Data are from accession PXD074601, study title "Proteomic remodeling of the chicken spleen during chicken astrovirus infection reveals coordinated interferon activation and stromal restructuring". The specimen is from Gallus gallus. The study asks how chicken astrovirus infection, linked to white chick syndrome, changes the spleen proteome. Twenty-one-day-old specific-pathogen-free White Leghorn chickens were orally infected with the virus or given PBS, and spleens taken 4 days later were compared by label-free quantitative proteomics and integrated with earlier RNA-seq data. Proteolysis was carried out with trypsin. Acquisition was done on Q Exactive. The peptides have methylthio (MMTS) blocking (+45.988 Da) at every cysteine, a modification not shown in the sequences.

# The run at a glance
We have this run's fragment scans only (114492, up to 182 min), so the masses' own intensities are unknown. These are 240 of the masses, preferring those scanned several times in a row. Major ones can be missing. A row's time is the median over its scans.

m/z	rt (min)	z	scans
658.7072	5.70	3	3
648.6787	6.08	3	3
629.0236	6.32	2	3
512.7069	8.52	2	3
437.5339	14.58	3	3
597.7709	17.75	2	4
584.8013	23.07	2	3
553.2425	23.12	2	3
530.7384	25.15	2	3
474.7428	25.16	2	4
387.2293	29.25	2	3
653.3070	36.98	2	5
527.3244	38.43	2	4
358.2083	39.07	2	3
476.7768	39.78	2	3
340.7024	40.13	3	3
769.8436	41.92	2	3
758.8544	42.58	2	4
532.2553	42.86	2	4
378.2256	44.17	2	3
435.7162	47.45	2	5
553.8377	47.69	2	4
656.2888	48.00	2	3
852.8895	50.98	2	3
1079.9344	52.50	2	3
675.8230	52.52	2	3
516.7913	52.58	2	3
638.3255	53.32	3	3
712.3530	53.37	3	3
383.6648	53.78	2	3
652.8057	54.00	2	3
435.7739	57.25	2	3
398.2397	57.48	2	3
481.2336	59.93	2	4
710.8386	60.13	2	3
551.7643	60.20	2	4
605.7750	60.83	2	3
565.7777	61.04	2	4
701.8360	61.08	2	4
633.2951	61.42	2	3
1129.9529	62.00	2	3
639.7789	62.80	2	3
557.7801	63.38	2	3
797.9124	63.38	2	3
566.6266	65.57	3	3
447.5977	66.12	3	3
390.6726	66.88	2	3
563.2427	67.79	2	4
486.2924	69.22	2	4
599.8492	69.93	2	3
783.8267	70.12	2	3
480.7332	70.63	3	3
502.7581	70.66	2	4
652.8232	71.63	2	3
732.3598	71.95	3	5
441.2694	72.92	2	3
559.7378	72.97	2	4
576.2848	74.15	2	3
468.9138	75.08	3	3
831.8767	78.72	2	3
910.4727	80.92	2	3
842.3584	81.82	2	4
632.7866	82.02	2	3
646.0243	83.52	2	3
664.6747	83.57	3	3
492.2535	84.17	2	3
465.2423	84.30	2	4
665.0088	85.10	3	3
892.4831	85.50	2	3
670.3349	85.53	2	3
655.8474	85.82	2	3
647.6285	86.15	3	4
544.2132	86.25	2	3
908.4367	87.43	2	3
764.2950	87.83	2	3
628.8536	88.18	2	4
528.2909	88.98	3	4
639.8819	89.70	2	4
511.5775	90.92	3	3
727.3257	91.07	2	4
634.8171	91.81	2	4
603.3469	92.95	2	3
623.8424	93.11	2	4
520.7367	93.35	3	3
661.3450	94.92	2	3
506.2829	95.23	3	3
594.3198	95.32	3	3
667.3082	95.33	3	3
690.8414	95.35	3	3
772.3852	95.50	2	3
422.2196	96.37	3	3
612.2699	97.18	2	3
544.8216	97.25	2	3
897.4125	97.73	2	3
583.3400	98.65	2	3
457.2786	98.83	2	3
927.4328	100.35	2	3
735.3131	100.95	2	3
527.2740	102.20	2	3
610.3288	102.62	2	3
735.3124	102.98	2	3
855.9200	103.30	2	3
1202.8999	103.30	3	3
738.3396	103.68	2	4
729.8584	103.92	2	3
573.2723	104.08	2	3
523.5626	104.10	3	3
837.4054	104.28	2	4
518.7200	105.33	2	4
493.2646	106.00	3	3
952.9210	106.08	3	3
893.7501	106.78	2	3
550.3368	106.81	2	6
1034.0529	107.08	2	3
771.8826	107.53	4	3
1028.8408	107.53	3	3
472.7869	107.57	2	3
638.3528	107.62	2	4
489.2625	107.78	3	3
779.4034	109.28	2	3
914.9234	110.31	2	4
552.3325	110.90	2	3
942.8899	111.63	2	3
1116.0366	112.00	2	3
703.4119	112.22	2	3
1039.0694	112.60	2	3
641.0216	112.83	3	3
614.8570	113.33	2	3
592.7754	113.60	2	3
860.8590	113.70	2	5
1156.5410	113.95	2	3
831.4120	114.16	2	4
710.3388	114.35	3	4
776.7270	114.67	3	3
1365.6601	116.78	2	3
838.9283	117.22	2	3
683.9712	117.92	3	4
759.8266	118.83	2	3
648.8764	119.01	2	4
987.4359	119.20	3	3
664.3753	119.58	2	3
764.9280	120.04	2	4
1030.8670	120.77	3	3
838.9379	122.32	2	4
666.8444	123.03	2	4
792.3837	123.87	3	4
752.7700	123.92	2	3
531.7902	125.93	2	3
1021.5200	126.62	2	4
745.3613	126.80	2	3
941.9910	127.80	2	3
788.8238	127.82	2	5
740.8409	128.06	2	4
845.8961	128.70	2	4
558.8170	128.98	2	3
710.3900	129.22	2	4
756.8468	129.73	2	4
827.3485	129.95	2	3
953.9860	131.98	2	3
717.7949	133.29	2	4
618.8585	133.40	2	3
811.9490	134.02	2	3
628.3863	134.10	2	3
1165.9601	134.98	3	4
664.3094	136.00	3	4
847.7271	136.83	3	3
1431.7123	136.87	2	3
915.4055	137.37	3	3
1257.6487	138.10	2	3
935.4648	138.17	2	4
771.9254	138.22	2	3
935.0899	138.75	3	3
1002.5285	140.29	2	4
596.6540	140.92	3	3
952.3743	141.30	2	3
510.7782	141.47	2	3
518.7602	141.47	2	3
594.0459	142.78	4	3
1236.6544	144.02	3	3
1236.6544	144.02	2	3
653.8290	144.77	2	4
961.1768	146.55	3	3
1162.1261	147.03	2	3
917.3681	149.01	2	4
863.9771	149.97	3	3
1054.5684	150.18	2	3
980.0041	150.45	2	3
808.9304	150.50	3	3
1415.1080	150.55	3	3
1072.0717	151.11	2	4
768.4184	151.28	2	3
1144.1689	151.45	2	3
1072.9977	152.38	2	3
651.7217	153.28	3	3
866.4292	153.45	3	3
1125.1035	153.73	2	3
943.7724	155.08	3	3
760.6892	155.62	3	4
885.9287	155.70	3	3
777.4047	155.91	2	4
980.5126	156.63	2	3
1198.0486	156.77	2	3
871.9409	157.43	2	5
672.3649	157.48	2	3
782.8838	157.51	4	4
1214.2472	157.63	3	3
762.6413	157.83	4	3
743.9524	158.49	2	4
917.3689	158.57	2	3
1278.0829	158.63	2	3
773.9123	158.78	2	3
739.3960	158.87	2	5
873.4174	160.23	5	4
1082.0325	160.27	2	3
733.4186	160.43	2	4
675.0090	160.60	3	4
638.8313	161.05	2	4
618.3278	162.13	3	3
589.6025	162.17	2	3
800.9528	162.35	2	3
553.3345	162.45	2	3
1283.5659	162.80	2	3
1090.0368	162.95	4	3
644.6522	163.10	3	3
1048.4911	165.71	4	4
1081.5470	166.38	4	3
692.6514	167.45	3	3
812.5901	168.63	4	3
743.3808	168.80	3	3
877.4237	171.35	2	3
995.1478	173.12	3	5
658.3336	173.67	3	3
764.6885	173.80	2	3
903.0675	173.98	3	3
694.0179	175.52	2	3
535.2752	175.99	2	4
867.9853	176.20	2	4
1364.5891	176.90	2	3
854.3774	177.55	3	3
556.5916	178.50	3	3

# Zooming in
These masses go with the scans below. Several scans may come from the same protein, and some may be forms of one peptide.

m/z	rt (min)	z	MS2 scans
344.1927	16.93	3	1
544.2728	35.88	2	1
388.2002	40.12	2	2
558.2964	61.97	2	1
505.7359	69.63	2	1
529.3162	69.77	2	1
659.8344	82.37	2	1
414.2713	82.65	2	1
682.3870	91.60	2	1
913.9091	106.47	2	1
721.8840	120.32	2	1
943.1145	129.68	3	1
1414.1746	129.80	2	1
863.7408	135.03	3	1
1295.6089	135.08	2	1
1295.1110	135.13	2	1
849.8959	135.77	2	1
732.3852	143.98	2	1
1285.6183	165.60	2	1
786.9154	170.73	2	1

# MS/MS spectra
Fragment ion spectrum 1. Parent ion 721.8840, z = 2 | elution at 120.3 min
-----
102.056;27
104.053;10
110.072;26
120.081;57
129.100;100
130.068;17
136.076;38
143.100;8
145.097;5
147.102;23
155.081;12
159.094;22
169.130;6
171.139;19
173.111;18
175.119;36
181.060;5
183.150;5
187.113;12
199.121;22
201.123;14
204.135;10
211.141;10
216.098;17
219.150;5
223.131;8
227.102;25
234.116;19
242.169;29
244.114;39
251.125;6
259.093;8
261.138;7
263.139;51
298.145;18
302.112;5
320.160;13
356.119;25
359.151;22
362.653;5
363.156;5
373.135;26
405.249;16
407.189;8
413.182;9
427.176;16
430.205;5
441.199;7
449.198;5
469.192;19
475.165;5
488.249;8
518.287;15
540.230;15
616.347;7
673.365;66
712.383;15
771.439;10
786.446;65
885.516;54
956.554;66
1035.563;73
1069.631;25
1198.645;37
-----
Call: QDELAVLGQELAR with an M+1 precursor (confidence 0.99)
Peaks accounted for: immonium E (102.056), y1 (175.119), a2 (216.098), b3 (373.135), b4-NH3 (469.192), b5-NH3 (540.230), y5 (616.347), y6 (673.365), prec-H2O++ (712.383), y7 (786.446), y8 (885.516), y9 (956.554), y10 (1069.631)

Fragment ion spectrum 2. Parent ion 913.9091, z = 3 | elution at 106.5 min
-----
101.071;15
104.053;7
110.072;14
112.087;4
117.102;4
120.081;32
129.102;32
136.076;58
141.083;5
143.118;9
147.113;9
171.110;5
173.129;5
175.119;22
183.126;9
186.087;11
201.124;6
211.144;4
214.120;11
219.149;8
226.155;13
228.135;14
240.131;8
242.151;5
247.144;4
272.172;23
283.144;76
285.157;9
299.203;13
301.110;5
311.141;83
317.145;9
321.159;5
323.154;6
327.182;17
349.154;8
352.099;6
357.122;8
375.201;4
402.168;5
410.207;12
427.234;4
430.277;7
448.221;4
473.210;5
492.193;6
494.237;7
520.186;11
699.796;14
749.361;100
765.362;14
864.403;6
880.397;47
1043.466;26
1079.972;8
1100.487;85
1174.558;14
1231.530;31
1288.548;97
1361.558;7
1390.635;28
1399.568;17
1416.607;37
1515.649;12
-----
Call: unassigned

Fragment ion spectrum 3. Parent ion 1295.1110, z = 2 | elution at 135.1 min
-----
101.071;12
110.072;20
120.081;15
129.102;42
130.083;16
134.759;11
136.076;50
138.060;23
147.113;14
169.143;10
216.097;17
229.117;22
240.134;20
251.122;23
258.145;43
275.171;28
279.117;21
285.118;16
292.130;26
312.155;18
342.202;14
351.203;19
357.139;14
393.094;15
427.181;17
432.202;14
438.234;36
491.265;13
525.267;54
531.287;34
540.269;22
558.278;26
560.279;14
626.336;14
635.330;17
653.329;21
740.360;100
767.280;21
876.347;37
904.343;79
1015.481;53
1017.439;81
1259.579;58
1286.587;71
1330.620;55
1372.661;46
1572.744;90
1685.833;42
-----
Call: MFMGDNAHLSIINEYLSQSYQK (confidence 0.99)
Peaks accounted for: immonium Q (101.071), immonium H (110.072), immonium F (120.081), y1-H2O (129.102), immonium Y (136.076), y1 (147.113), int(SQ) (216.097), a2 (251.122), y2-NH3 (258.145), y2 (275.171), b2 (279.117), int(YQ) (292.130), y3 (438.234), y4 (525.267), y5 (653.329), y6 (740.360), b7 (767.280), a8 (876.347), b8 (904.343), b9 (1017.439), y10 (1259.579), prec-NH3++ (1286.587), b12 (1330.620), y11 (1372.661)

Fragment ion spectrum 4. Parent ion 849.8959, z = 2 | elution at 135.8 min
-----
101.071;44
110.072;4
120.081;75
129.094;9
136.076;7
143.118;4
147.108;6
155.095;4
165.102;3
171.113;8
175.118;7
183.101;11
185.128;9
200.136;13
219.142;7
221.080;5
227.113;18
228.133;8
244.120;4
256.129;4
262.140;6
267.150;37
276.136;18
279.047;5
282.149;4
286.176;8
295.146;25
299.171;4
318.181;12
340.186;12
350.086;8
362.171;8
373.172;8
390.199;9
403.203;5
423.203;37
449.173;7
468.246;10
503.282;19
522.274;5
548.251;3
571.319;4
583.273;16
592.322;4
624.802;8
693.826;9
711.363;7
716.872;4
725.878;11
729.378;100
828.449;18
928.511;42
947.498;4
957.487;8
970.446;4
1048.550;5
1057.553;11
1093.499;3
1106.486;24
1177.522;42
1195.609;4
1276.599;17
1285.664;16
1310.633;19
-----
Call: FFQVACEVPELQDK (confidence 0.99)
Peaks accounted for: immonium Q (101.071), immonium F (120.081), int(VA-CO) (143.118), int(VA) (171.113), int(QV) (228.133), y2 (262.140), a2 (267.150), int(FQ) (276.136), int(CE) (279.047), b2 (295.146), int(QVA) (299.171), int(PEL) (340.186), int(ACE) (350.086), y3-NH3 (373.172), y3 (390.199), b3 (423.203), int(PELQ) (468.246), y4 (503.282), b4 (522.274), int(PELQD) (583.273), y12-H2O++ (693.826), y6-H2O (711.363), y6 (729.378), y7 (828.449), y8 (957.487), y9 (1106.486), y10 (1177.522), y11 (1276.599)

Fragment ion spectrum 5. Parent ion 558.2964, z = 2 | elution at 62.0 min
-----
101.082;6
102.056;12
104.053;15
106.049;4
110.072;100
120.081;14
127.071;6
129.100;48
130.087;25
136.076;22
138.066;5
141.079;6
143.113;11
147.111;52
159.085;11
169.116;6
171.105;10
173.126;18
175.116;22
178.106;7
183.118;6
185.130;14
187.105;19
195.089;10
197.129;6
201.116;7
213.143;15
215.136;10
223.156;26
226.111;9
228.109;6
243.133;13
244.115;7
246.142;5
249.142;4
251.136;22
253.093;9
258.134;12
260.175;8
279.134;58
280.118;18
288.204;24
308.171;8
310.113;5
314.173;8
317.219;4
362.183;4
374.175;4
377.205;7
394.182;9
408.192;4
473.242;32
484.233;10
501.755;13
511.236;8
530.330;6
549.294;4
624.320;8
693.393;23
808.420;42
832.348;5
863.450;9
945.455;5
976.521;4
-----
Call: LGHDYLEIR (confidence 0.99)
Peaks accounted for: immonium E (102.056), immonium H (110.072), immonium Y (136.076), y2 (288.204), b3 (308.171), int(GHD) (310.113), y7++ (473.242), y8++ (501.755), y4 (530.330), prec-H2O++ (549.294), y5 (693.393), y6 (808.420)

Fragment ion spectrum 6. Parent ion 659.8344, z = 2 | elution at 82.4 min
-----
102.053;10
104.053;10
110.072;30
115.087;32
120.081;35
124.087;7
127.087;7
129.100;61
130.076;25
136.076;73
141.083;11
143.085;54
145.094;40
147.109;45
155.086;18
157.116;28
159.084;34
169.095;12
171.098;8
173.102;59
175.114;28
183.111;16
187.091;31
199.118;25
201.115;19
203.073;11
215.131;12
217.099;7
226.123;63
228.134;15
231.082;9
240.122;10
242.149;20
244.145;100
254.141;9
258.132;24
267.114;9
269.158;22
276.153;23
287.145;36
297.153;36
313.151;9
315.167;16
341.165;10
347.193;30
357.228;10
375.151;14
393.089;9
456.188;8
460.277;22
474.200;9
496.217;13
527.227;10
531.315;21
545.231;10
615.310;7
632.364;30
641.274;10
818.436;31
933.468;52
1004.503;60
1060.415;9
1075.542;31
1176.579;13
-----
Call: AATAADWTALAEK (confidence 0.99)
Peaks accounted for: a2 (115.087), y2 (276.153), b4-H2O (297.153), b4 (315.167), y3 (347.193), y4 (460.277), int(ADWT) (474.200), y5 (531.315), y12-H2O++ (615.310), y6 (632.364), y7 (818.436), y8 (933.468), y9 (1004.503), y10 (1075.542), y11 (1176.579)

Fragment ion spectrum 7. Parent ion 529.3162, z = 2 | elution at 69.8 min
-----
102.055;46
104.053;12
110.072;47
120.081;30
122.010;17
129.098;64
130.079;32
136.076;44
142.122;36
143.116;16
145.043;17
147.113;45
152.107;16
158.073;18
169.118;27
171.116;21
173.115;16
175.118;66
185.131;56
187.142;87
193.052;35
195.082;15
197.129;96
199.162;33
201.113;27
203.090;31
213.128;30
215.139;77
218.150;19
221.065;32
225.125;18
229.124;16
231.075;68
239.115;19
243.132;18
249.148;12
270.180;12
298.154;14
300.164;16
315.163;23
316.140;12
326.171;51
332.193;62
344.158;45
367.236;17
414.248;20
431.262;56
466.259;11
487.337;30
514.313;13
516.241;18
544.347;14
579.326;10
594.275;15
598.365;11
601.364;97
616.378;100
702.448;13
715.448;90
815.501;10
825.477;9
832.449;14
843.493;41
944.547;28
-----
Call: LTELGIVNAK (confidence 0.99)
Peaks accounted for: immonium E (102.055), y1 (147.113), a2 (187.142), b2-H2O (197.129), b2 (215.139), y2 (218.150), int(GIV) (270.180), y3-NH3 (315.163), b3-H2O (326.171), y3 (332.193), y4 (431.262), y5 (544.347), y6 (601.364), y8-H2O (825.477), y8 (843.493), y9 (944.547)

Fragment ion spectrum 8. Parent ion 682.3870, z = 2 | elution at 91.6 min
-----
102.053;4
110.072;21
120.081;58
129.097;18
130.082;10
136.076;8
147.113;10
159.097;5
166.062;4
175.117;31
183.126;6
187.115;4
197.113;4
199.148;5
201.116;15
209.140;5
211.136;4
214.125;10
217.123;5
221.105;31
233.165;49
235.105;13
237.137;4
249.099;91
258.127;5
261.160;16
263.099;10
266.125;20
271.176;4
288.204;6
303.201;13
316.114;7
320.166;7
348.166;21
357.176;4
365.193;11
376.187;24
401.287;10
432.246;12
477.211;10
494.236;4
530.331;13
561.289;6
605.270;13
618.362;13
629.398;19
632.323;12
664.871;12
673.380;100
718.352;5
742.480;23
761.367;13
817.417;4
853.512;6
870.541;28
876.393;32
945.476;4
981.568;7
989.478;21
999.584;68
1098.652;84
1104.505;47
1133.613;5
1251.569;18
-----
Call: QHVEQLVELIR (confidence 0.99)
Peaks accounted for: immonium H (110.072), y1 (175.117), int(HV-CO) (209.140), int(HV) (237.137), b2-NH3 (249.099), b2 (266.125), y2-NH3 (271.176), y2 (288.204), b3-NH3 (348.166), int(VEQ) (357.176), b3 (365.193), y3 (401.287), b4-NH3 (477.211), b4 (494.236), y4 (530.331), b5-NH3 (605.270), y10++ (618.362), y5 (629.398), prec-H2O++ (673.380), b6-NH3 (718.352), y6 (742.480), b7-NH3 (817.417), y7-NH3 (853.512), y7 (870.541), b8-H2O (945.476), y8-H2O (981.568), y8 (999.584), y9 (1098.652)
Another precursor seems to contribute: IFDIDEAEEGVK, charge 2, m/z 682.83; its peaks: y1 (147.113), b2 (261.160), y3 (303.201), b3 (376.187), y4 (432.246), y5 (561.289), y6 (632.323), y7 (761.367), y8 (876.393), y9 (989.478), y10 (1104.505), y11 (1251.569)

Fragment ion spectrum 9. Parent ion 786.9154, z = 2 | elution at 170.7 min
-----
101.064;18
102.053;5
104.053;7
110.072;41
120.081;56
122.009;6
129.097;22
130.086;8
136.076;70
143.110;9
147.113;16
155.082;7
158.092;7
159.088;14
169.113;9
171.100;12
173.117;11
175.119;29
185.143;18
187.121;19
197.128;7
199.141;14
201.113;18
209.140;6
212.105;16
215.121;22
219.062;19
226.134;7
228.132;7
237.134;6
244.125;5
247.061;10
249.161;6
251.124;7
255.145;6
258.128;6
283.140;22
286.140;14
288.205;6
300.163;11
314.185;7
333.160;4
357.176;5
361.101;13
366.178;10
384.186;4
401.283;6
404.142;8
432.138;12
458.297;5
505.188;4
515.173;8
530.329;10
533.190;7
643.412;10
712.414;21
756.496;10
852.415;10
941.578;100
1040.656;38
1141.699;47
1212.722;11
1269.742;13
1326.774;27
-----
Call: CPGGATVGQLLELLR (confidence 0.99)
Peaks accounted for: a1 (122.009), int(PG) (155.082), y1-NH3 (158.092), y1 (175.119), int(PGG) (212.105), a2 (219.062), b2 (247.061), int(PGGA) (283.140), y2 (288.205), b4 (361.101), int(PGGAT) (384.186), y3 (401.283), a5 (404.142), b5 (432.138), a6 (505.188), b6-H2O (515.173), y4 (530.329), b6 (533.190), y5 (643.412), y14++ (712.414), y6 (756.496), y8 (941.578), y9 (1040.656), y10 (1141.699), y11 (1212.722), y12 (1269.742), y13 (1326.774)

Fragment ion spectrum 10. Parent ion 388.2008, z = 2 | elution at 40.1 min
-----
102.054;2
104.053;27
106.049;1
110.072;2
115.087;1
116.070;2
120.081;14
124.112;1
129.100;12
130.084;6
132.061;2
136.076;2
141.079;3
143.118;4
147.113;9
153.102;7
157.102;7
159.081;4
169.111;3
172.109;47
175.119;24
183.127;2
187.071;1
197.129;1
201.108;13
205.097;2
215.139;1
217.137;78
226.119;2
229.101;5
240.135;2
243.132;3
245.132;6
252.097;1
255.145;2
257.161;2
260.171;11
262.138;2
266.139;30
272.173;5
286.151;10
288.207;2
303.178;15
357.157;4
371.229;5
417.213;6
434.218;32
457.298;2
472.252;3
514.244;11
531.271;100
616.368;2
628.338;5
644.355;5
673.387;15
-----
Call: MLGMAPR (confidence 0.45)
Peaks accounted for: immonium M (104.053), y1 (175.119), a2 (217.137), b2 (245.132), y2-NH3 (255.145), y5++ (266.139), y2 (272.173), int(GMAP) (357.157), y5-NH3 (514.244), y5 (531.271), y6 (644.355)

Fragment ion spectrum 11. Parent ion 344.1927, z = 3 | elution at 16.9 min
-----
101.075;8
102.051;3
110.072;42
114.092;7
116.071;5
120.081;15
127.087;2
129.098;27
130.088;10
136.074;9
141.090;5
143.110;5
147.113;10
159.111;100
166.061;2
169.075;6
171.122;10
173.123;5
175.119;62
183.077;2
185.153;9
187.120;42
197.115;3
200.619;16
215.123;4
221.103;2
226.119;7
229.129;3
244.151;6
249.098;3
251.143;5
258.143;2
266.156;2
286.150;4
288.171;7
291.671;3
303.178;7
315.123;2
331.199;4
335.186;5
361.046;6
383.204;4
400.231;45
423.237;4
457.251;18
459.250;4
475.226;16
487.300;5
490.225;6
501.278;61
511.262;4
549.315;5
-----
Call: LFLEAGPQR (confidence 0.95)
Peaks accounted for: immonium F (120.081), y1 (175.119), y3++ (200.619), int(AGP) (226.119), y4++ (229.129), y2-NH3 (286.150), y2 (303.178), y3-NH3 (383.204), y3 (400.231), y4 (457.251), y8++ (459.250), y5-NH3 (511.262)

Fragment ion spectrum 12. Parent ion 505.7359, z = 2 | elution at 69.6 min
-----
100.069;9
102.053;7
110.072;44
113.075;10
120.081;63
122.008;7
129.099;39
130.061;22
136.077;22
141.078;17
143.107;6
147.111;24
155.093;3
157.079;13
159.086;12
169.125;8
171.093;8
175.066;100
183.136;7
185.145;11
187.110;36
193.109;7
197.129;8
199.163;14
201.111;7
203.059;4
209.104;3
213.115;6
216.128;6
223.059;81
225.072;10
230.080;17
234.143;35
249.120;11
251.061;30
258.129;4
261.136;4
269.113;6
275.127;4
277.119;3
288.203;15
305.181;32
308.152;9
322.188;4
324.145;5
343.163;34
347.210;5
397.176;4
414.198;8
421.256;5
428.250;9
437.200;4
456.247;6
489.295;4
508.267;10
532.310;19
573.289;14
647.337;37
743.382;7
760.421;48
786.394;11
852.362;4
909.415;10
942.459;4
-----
Call: TCLDNLASK (confidence 0.99)
Peaks accounted for: y1 (147.111), a2 (223.059), y2 (234.143), y3 (305.181), int(LDN) (343.163), int(DNLA) (414.198), int(LDNL) (456.247), y5 (532.310), y6 (647.337), y7-NH3 (743.382), y7 (760.421), y8 (909.415)

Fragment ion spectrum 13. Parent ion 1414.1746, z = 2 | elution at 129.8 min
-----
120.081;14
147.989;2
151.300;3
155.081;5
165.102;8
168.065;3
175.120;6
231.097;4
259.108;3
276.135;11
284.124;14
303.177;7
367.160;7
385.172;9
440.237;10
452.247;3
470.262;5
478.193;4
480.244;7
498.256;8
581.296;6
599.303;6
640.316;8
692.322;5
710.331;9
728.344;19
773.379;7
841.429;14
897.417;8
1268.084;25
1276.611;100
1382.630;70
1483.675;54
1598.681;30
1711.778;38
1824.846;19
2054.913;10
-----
Call: FQPGETLTEILDTPATSEQEAEHQR (confidence 0.99)
Peaks accounted for: immonium F (120.081), int(PG) (155.081), y1 (175.120), int(ET) (231.097), b2-NH3 (259.108), b2 (276.135), int(PGE) (284.124), y2 (303.177), int(PGET) (385.172), y3 (440.237), int(PGETL) (498.256), int(PGETLT) (599.303), y5 (640.316), b7 (773.379), y7 (897.417), y23-NH3++ (1268.084), y23++ (1276.611), y12 (1382.630), y13 (1483.675), y15 (1711.778)

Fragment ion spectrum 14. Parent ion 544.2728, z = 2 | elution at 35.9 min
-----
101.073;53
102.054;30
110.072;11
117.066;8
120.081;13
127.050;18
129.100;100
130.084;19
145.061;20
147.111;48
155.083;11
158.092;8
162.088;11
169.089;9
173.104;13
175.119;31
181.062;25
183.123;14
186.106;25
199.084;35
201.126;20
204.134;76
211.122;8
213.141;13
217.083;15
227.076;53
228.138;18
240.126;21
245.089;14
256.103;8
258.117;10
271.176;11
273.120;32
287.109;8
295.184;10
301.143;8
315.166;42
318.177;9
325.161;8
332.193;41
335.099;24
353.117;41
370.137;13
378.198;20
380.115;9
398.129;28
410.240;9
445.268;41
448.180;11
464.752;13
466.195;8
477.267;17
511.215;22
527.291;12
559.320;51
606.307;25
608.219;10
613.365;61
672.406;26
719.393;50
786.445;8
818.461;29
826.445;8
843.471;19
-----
Call: EDGNLNLQGK (confidence 0.99)
Peaks accounted for: a1 (102.054), y1-NH3 (130.084), y1 (147.111), y2 (204.134), a2 (217.083), y3-NH3 (315.166), y3 (332.193), b4-H2O (398.129), y4 (445.268), b5-H2O (511.215), y5 (559.320), y6 (672.406), y7 (786.445), y8-NH3 (826.445), y8 (843.471)

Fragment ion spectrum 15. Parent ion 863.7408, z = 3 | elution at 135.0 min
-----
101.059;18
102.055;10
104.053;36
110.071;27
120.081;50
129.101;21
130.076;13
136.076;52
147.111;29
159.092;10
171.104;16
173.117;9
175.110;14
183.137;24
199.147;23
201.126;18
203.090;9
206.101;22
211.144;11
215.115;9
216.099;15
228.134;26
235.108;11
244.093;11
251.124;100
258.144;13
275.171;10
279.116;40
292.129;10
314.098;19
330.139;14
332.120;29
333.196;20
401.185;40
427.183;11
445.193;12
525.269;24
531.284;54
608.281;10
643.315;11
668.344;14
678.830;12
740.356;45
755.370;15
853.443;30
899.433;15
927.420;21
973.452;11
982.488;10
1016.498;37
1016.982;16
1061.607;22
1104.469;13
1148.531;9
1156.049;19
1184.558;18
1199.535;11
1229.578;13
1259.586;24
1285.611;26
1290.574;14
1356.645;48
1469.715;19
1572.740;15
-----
The same neutral mass as scan 3, at another charge and at about the same time. The peaks in common include scan 3's b2, y1, y2, y4, y6 and y10.
Call: MFMGDNAHLSIINEYLSQSYQK (confidence 0.90)
Peaks accounted for: immonium E (102.055), immonium M (104.053), immonium H (110.071), immonium F (120.081), y1-H2O (129.101), immonium Y (136.076), y1 (147.111), int(SQ) (216.099), int(IN) (228.134), int(NE) (244.093), a2 (251.124), y2-NH3 (258.144), y2 (275.171), b2 (279.116), int(YQ) (292.129), y4 (525.269), y6 (740.356), y7 (853.443), y8 (1016.498), b10 (1104.469), y20++ (1156.049), b11-H2O (1199.535), y21++ (1229.578), y10 (1259.586)

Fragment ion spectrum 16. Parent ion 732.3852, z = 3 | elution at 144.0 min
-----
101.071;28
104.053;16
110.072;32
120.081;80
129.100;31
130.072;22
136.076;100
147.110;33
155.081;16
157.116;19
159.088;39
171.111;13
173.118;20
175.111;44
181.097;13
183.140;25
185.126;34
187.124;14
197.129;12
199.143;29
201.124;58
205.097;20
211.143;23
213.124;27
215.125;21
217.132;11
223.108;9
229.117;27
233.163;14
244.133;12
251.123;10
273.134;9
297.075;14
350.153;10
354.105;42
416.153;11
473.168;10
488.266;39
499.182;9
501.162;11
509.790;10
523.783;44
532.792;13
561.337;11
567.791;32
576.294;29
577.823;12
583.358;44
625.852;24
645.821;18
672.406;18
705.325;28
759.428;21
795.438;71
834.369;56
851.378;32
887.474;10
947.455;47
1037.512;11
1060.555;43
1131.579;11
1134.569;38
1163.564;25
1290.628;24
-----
Call: RLEALPDPTAALLEEWQSR (confidence 0.90)
Peaks accounted for: immonium Q (101.071), b9-H2O++ (488.266), b10-H2O++ (523.783), b10++ (532.792), y4 (576.294), b5 (583.358), y5 (705.325), b7 (795.438), y6 (834.369), y7 (947.455), y8 (1060.555), y9 (1131.579)

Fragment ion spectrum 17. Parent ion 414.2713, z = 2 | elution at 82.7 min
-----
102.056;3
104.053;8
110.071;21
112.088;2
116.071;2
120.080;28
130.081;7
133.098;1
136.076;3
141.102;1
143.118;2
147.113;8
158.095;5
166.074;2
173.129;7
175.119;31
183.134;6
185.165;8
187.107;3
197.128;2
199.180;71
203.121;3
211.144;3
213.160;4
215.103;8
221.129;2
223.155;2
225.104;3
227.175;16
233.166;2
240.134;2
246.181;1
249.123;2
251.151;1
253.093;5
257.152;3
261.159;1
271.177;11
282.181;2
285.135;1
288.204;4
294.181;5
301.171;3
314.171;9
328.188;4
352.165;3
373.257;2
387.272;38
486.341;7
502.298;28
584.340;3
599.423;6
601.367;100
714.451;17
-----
Call: LIVDVIR (confidence 0.98)
Peaks accounted for: immonium R-NH3 (112.088), y1-NH3 (158.095), y1 (175.119), int(IV-CO) (185.165), int(VD-CO) (187.107), a2 (199.180), int(IV) (213.160), int(VD) (215.103), b2 (227.175), y2-NH3 (271.177), y2 (288.204), int(VDV) (314.171), int(IVD) (328.188), y3 (387.272), y4 (502.298), y5-NH3 (584.340), y5 (601.367), y6 (714.451)

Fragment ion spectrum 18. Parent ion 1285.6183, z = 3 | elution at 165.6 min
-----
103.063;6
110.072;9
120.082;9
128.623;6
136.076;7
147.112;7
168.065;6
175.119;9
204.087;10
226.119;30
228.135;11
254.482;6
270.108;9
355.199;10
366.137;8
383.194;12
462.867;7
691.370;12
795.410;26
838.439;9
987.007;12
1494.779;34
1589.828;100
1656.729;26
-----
Call: ENKPVGQCPVCQAPIPQPDGIPNVDNVLFSSLQTR with an M+2 precursor (confidence 0.20); ENKPVGQCPVCQAPIPQ[Deamidated]PDGIPNVDNVLFSSLQTR with an M+1 precursor (confidence 0.20); EN[Deamidated]KPVGQCPVCQAPIPQPDGIPNVDNVLFSSLQTR with an M+1 precursor (confidence 0.10)
Peaks accounted for (top candidate): immonium F (120.082), y1 (175.119), b4-H2O++ (226.119), int(PDG) (270.108), int(PDGI) (383.194), y6 (691.370), y14++ (795.410), y7 (838.439), y14 (1589.828), b15 (1656.729)

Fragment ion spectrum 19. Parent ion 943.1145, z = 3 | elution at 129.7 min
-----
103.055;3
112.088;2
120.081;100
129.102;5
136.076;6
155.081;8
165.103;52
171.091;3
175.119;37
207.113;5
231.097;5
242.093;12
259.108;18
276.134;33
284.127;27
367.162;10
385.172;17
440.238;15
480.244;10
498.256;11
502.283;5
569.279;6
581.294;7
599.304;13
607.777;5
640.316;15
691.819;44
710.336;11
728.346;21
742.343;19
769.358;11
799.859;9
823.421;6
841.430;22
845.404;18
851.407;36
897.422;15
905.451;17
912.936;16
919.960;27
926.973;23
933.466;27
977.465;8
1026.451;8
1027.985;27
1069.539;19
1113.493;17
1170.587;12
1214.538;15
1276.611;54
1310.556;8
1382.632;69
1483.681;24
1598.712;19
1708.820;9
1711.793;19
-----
The same neutral mass as scan 13, at another charge and at about the same time. Recurring here: that scan's y1, y3, y5, y7, y12, y13, y15 and y23++.
Call: FQPGETLTEILDTPATSEQEAEHQR (confidence 0.99)
Peaks accounted for: immonium R-NH3 (112.088), immonium F (120.081), int(PG) (155.081), y1 (175.119), int(ET) (231.097), b2-NH3 (259.108), b2 (276.134), int(PGE) (284.127), int(PGET) (385.172), y3 (440.238), int(PGETL) (498.256), y4 (569.279), int(PGETLT) (599.304), y10++ (607.777), y5 (640.316), y12++ (691.819), y13++ (742.343), y6 (769.358), y14++ (799.859), y23+++ (851.407), y7 (897.422), y16++ (912.936), y17++ (977.465), y8 (1026.451), y18++ (1027.985), y9 (1113.493), y10 (1214.538), y23++ (1276.611), y12 (1382.632), y13 (1483.681), y14 (1598.712), y15 (1711.793)

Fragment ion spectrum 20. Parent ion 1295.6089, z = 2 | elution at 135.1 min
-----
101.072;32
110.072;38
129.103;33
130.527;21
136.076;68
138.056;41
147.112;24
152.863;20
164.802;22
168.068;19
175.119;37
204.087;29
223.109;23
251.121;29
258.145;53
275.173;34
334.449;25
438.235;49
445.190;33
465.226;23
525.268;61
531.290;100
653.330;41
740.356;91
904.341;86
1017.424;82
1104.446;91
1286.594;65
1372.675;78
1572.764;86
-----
Call: MFMGDNAHLSIINEYLSQSYQK with an M+1 precursor (confidence 0.90)
Peaks accounted for: immonium Q (101.072), immonium H (110.072), y1-H2O (129.103), immonium Y (136.076), y1 (147.112), a2 (251.121), y2-NH3 (258.145), y2 (275.173), y3 (438.235), y4 (525.268), y5 (653.330), y6 (740.356), b8 (904.341), b9 (1017.424), b10 (1104.446), prec-NH3++ (1286.594), y11 (1372.675), y13 (1572.764)

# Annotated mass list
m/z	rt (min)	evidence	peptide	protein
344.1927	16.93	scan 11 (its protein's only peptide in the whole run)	LFLEAGPQR	Coagulation factor VIII (A0A8V0YTD1) (rests on one peptide)
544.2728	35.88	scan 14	EDGNLNLQGK	IQGAP1
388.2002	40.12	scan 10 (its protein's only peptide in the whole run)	MLGMAPR (only a guess)	Ghsr1b, if the peptide is right (rests on one peptide)
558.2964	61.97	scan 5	LGHDYLEIR	MYD88
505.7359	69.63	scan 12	TCLDNLASK	IQGAP1
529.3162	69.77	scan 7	LTELGIVNAK	IQGAP1
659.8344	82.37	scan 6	AATAADWTALAEK	MYD88
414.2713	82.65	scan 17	LIVDVIR	IQGAP1
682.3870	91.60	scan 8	QHVEQLVELIR	PMLL
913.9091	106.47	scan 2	unknown	-
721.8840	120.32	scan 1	QDELAVLGQELAR with an M+1 precursor	PMLL
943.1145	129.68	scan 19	FQPGETLTEILDTPATSEQEAEHQR	IQGAP1
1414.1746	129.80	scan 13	FQPGETLTEILDTPATSEQEAEHQR	IQGAP1
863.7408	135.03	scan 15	MFMGDNAHLSIINEYLSQSYQK	IQGAP1
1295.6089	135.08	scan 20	MFMGDNAHLSIINEYLSQSYQK with an M+1 precursor	IQGAP1
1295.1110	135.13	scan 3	MFMGDNAHLSIINEYLSQSYQK	IQGAP1
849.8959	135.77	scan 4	FFQVACEVPELQDK	IQGAP1
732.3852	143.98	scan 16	RLEALPDPTAALLEEWQSR	MYD88
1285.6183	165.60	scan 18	ENKPVGQCPVCQAPIPQPDGIPNVDNVLFSSLQTR with an M+2 precursor (only a guess)	PMLL, if the peptide is right
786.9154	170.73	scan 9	CPGGATVGQLLELLR	MYD88

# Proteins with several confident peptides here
- Scans 1 and 8: 2 peptides of Protein PML (PMLL, A0A8V0ZIY7). These scans cover residues 205-217 and 249-259 of its 767 residues. Scan 18 may belong here too.
- Scans 3, 4, 7, 12, 13, 14, 15, 17, 19 and 20: 7 peptides of IQ motif containing GTPase activating protein 3 (IQGAP1, A0A8V0WZC4). These scans cover residues 1272-1293, 1297-1310, 1423-1454, 1478-1487, 1498-1507 and 1565-1573 of its 1689 residues.
- Scans 5, 6, 9 and 16: 4 peptides of Myeloid differentiation primary response protein MyD88 (MYD88, A5HNF6). These scans cover residues 43-98 of its 299 residues.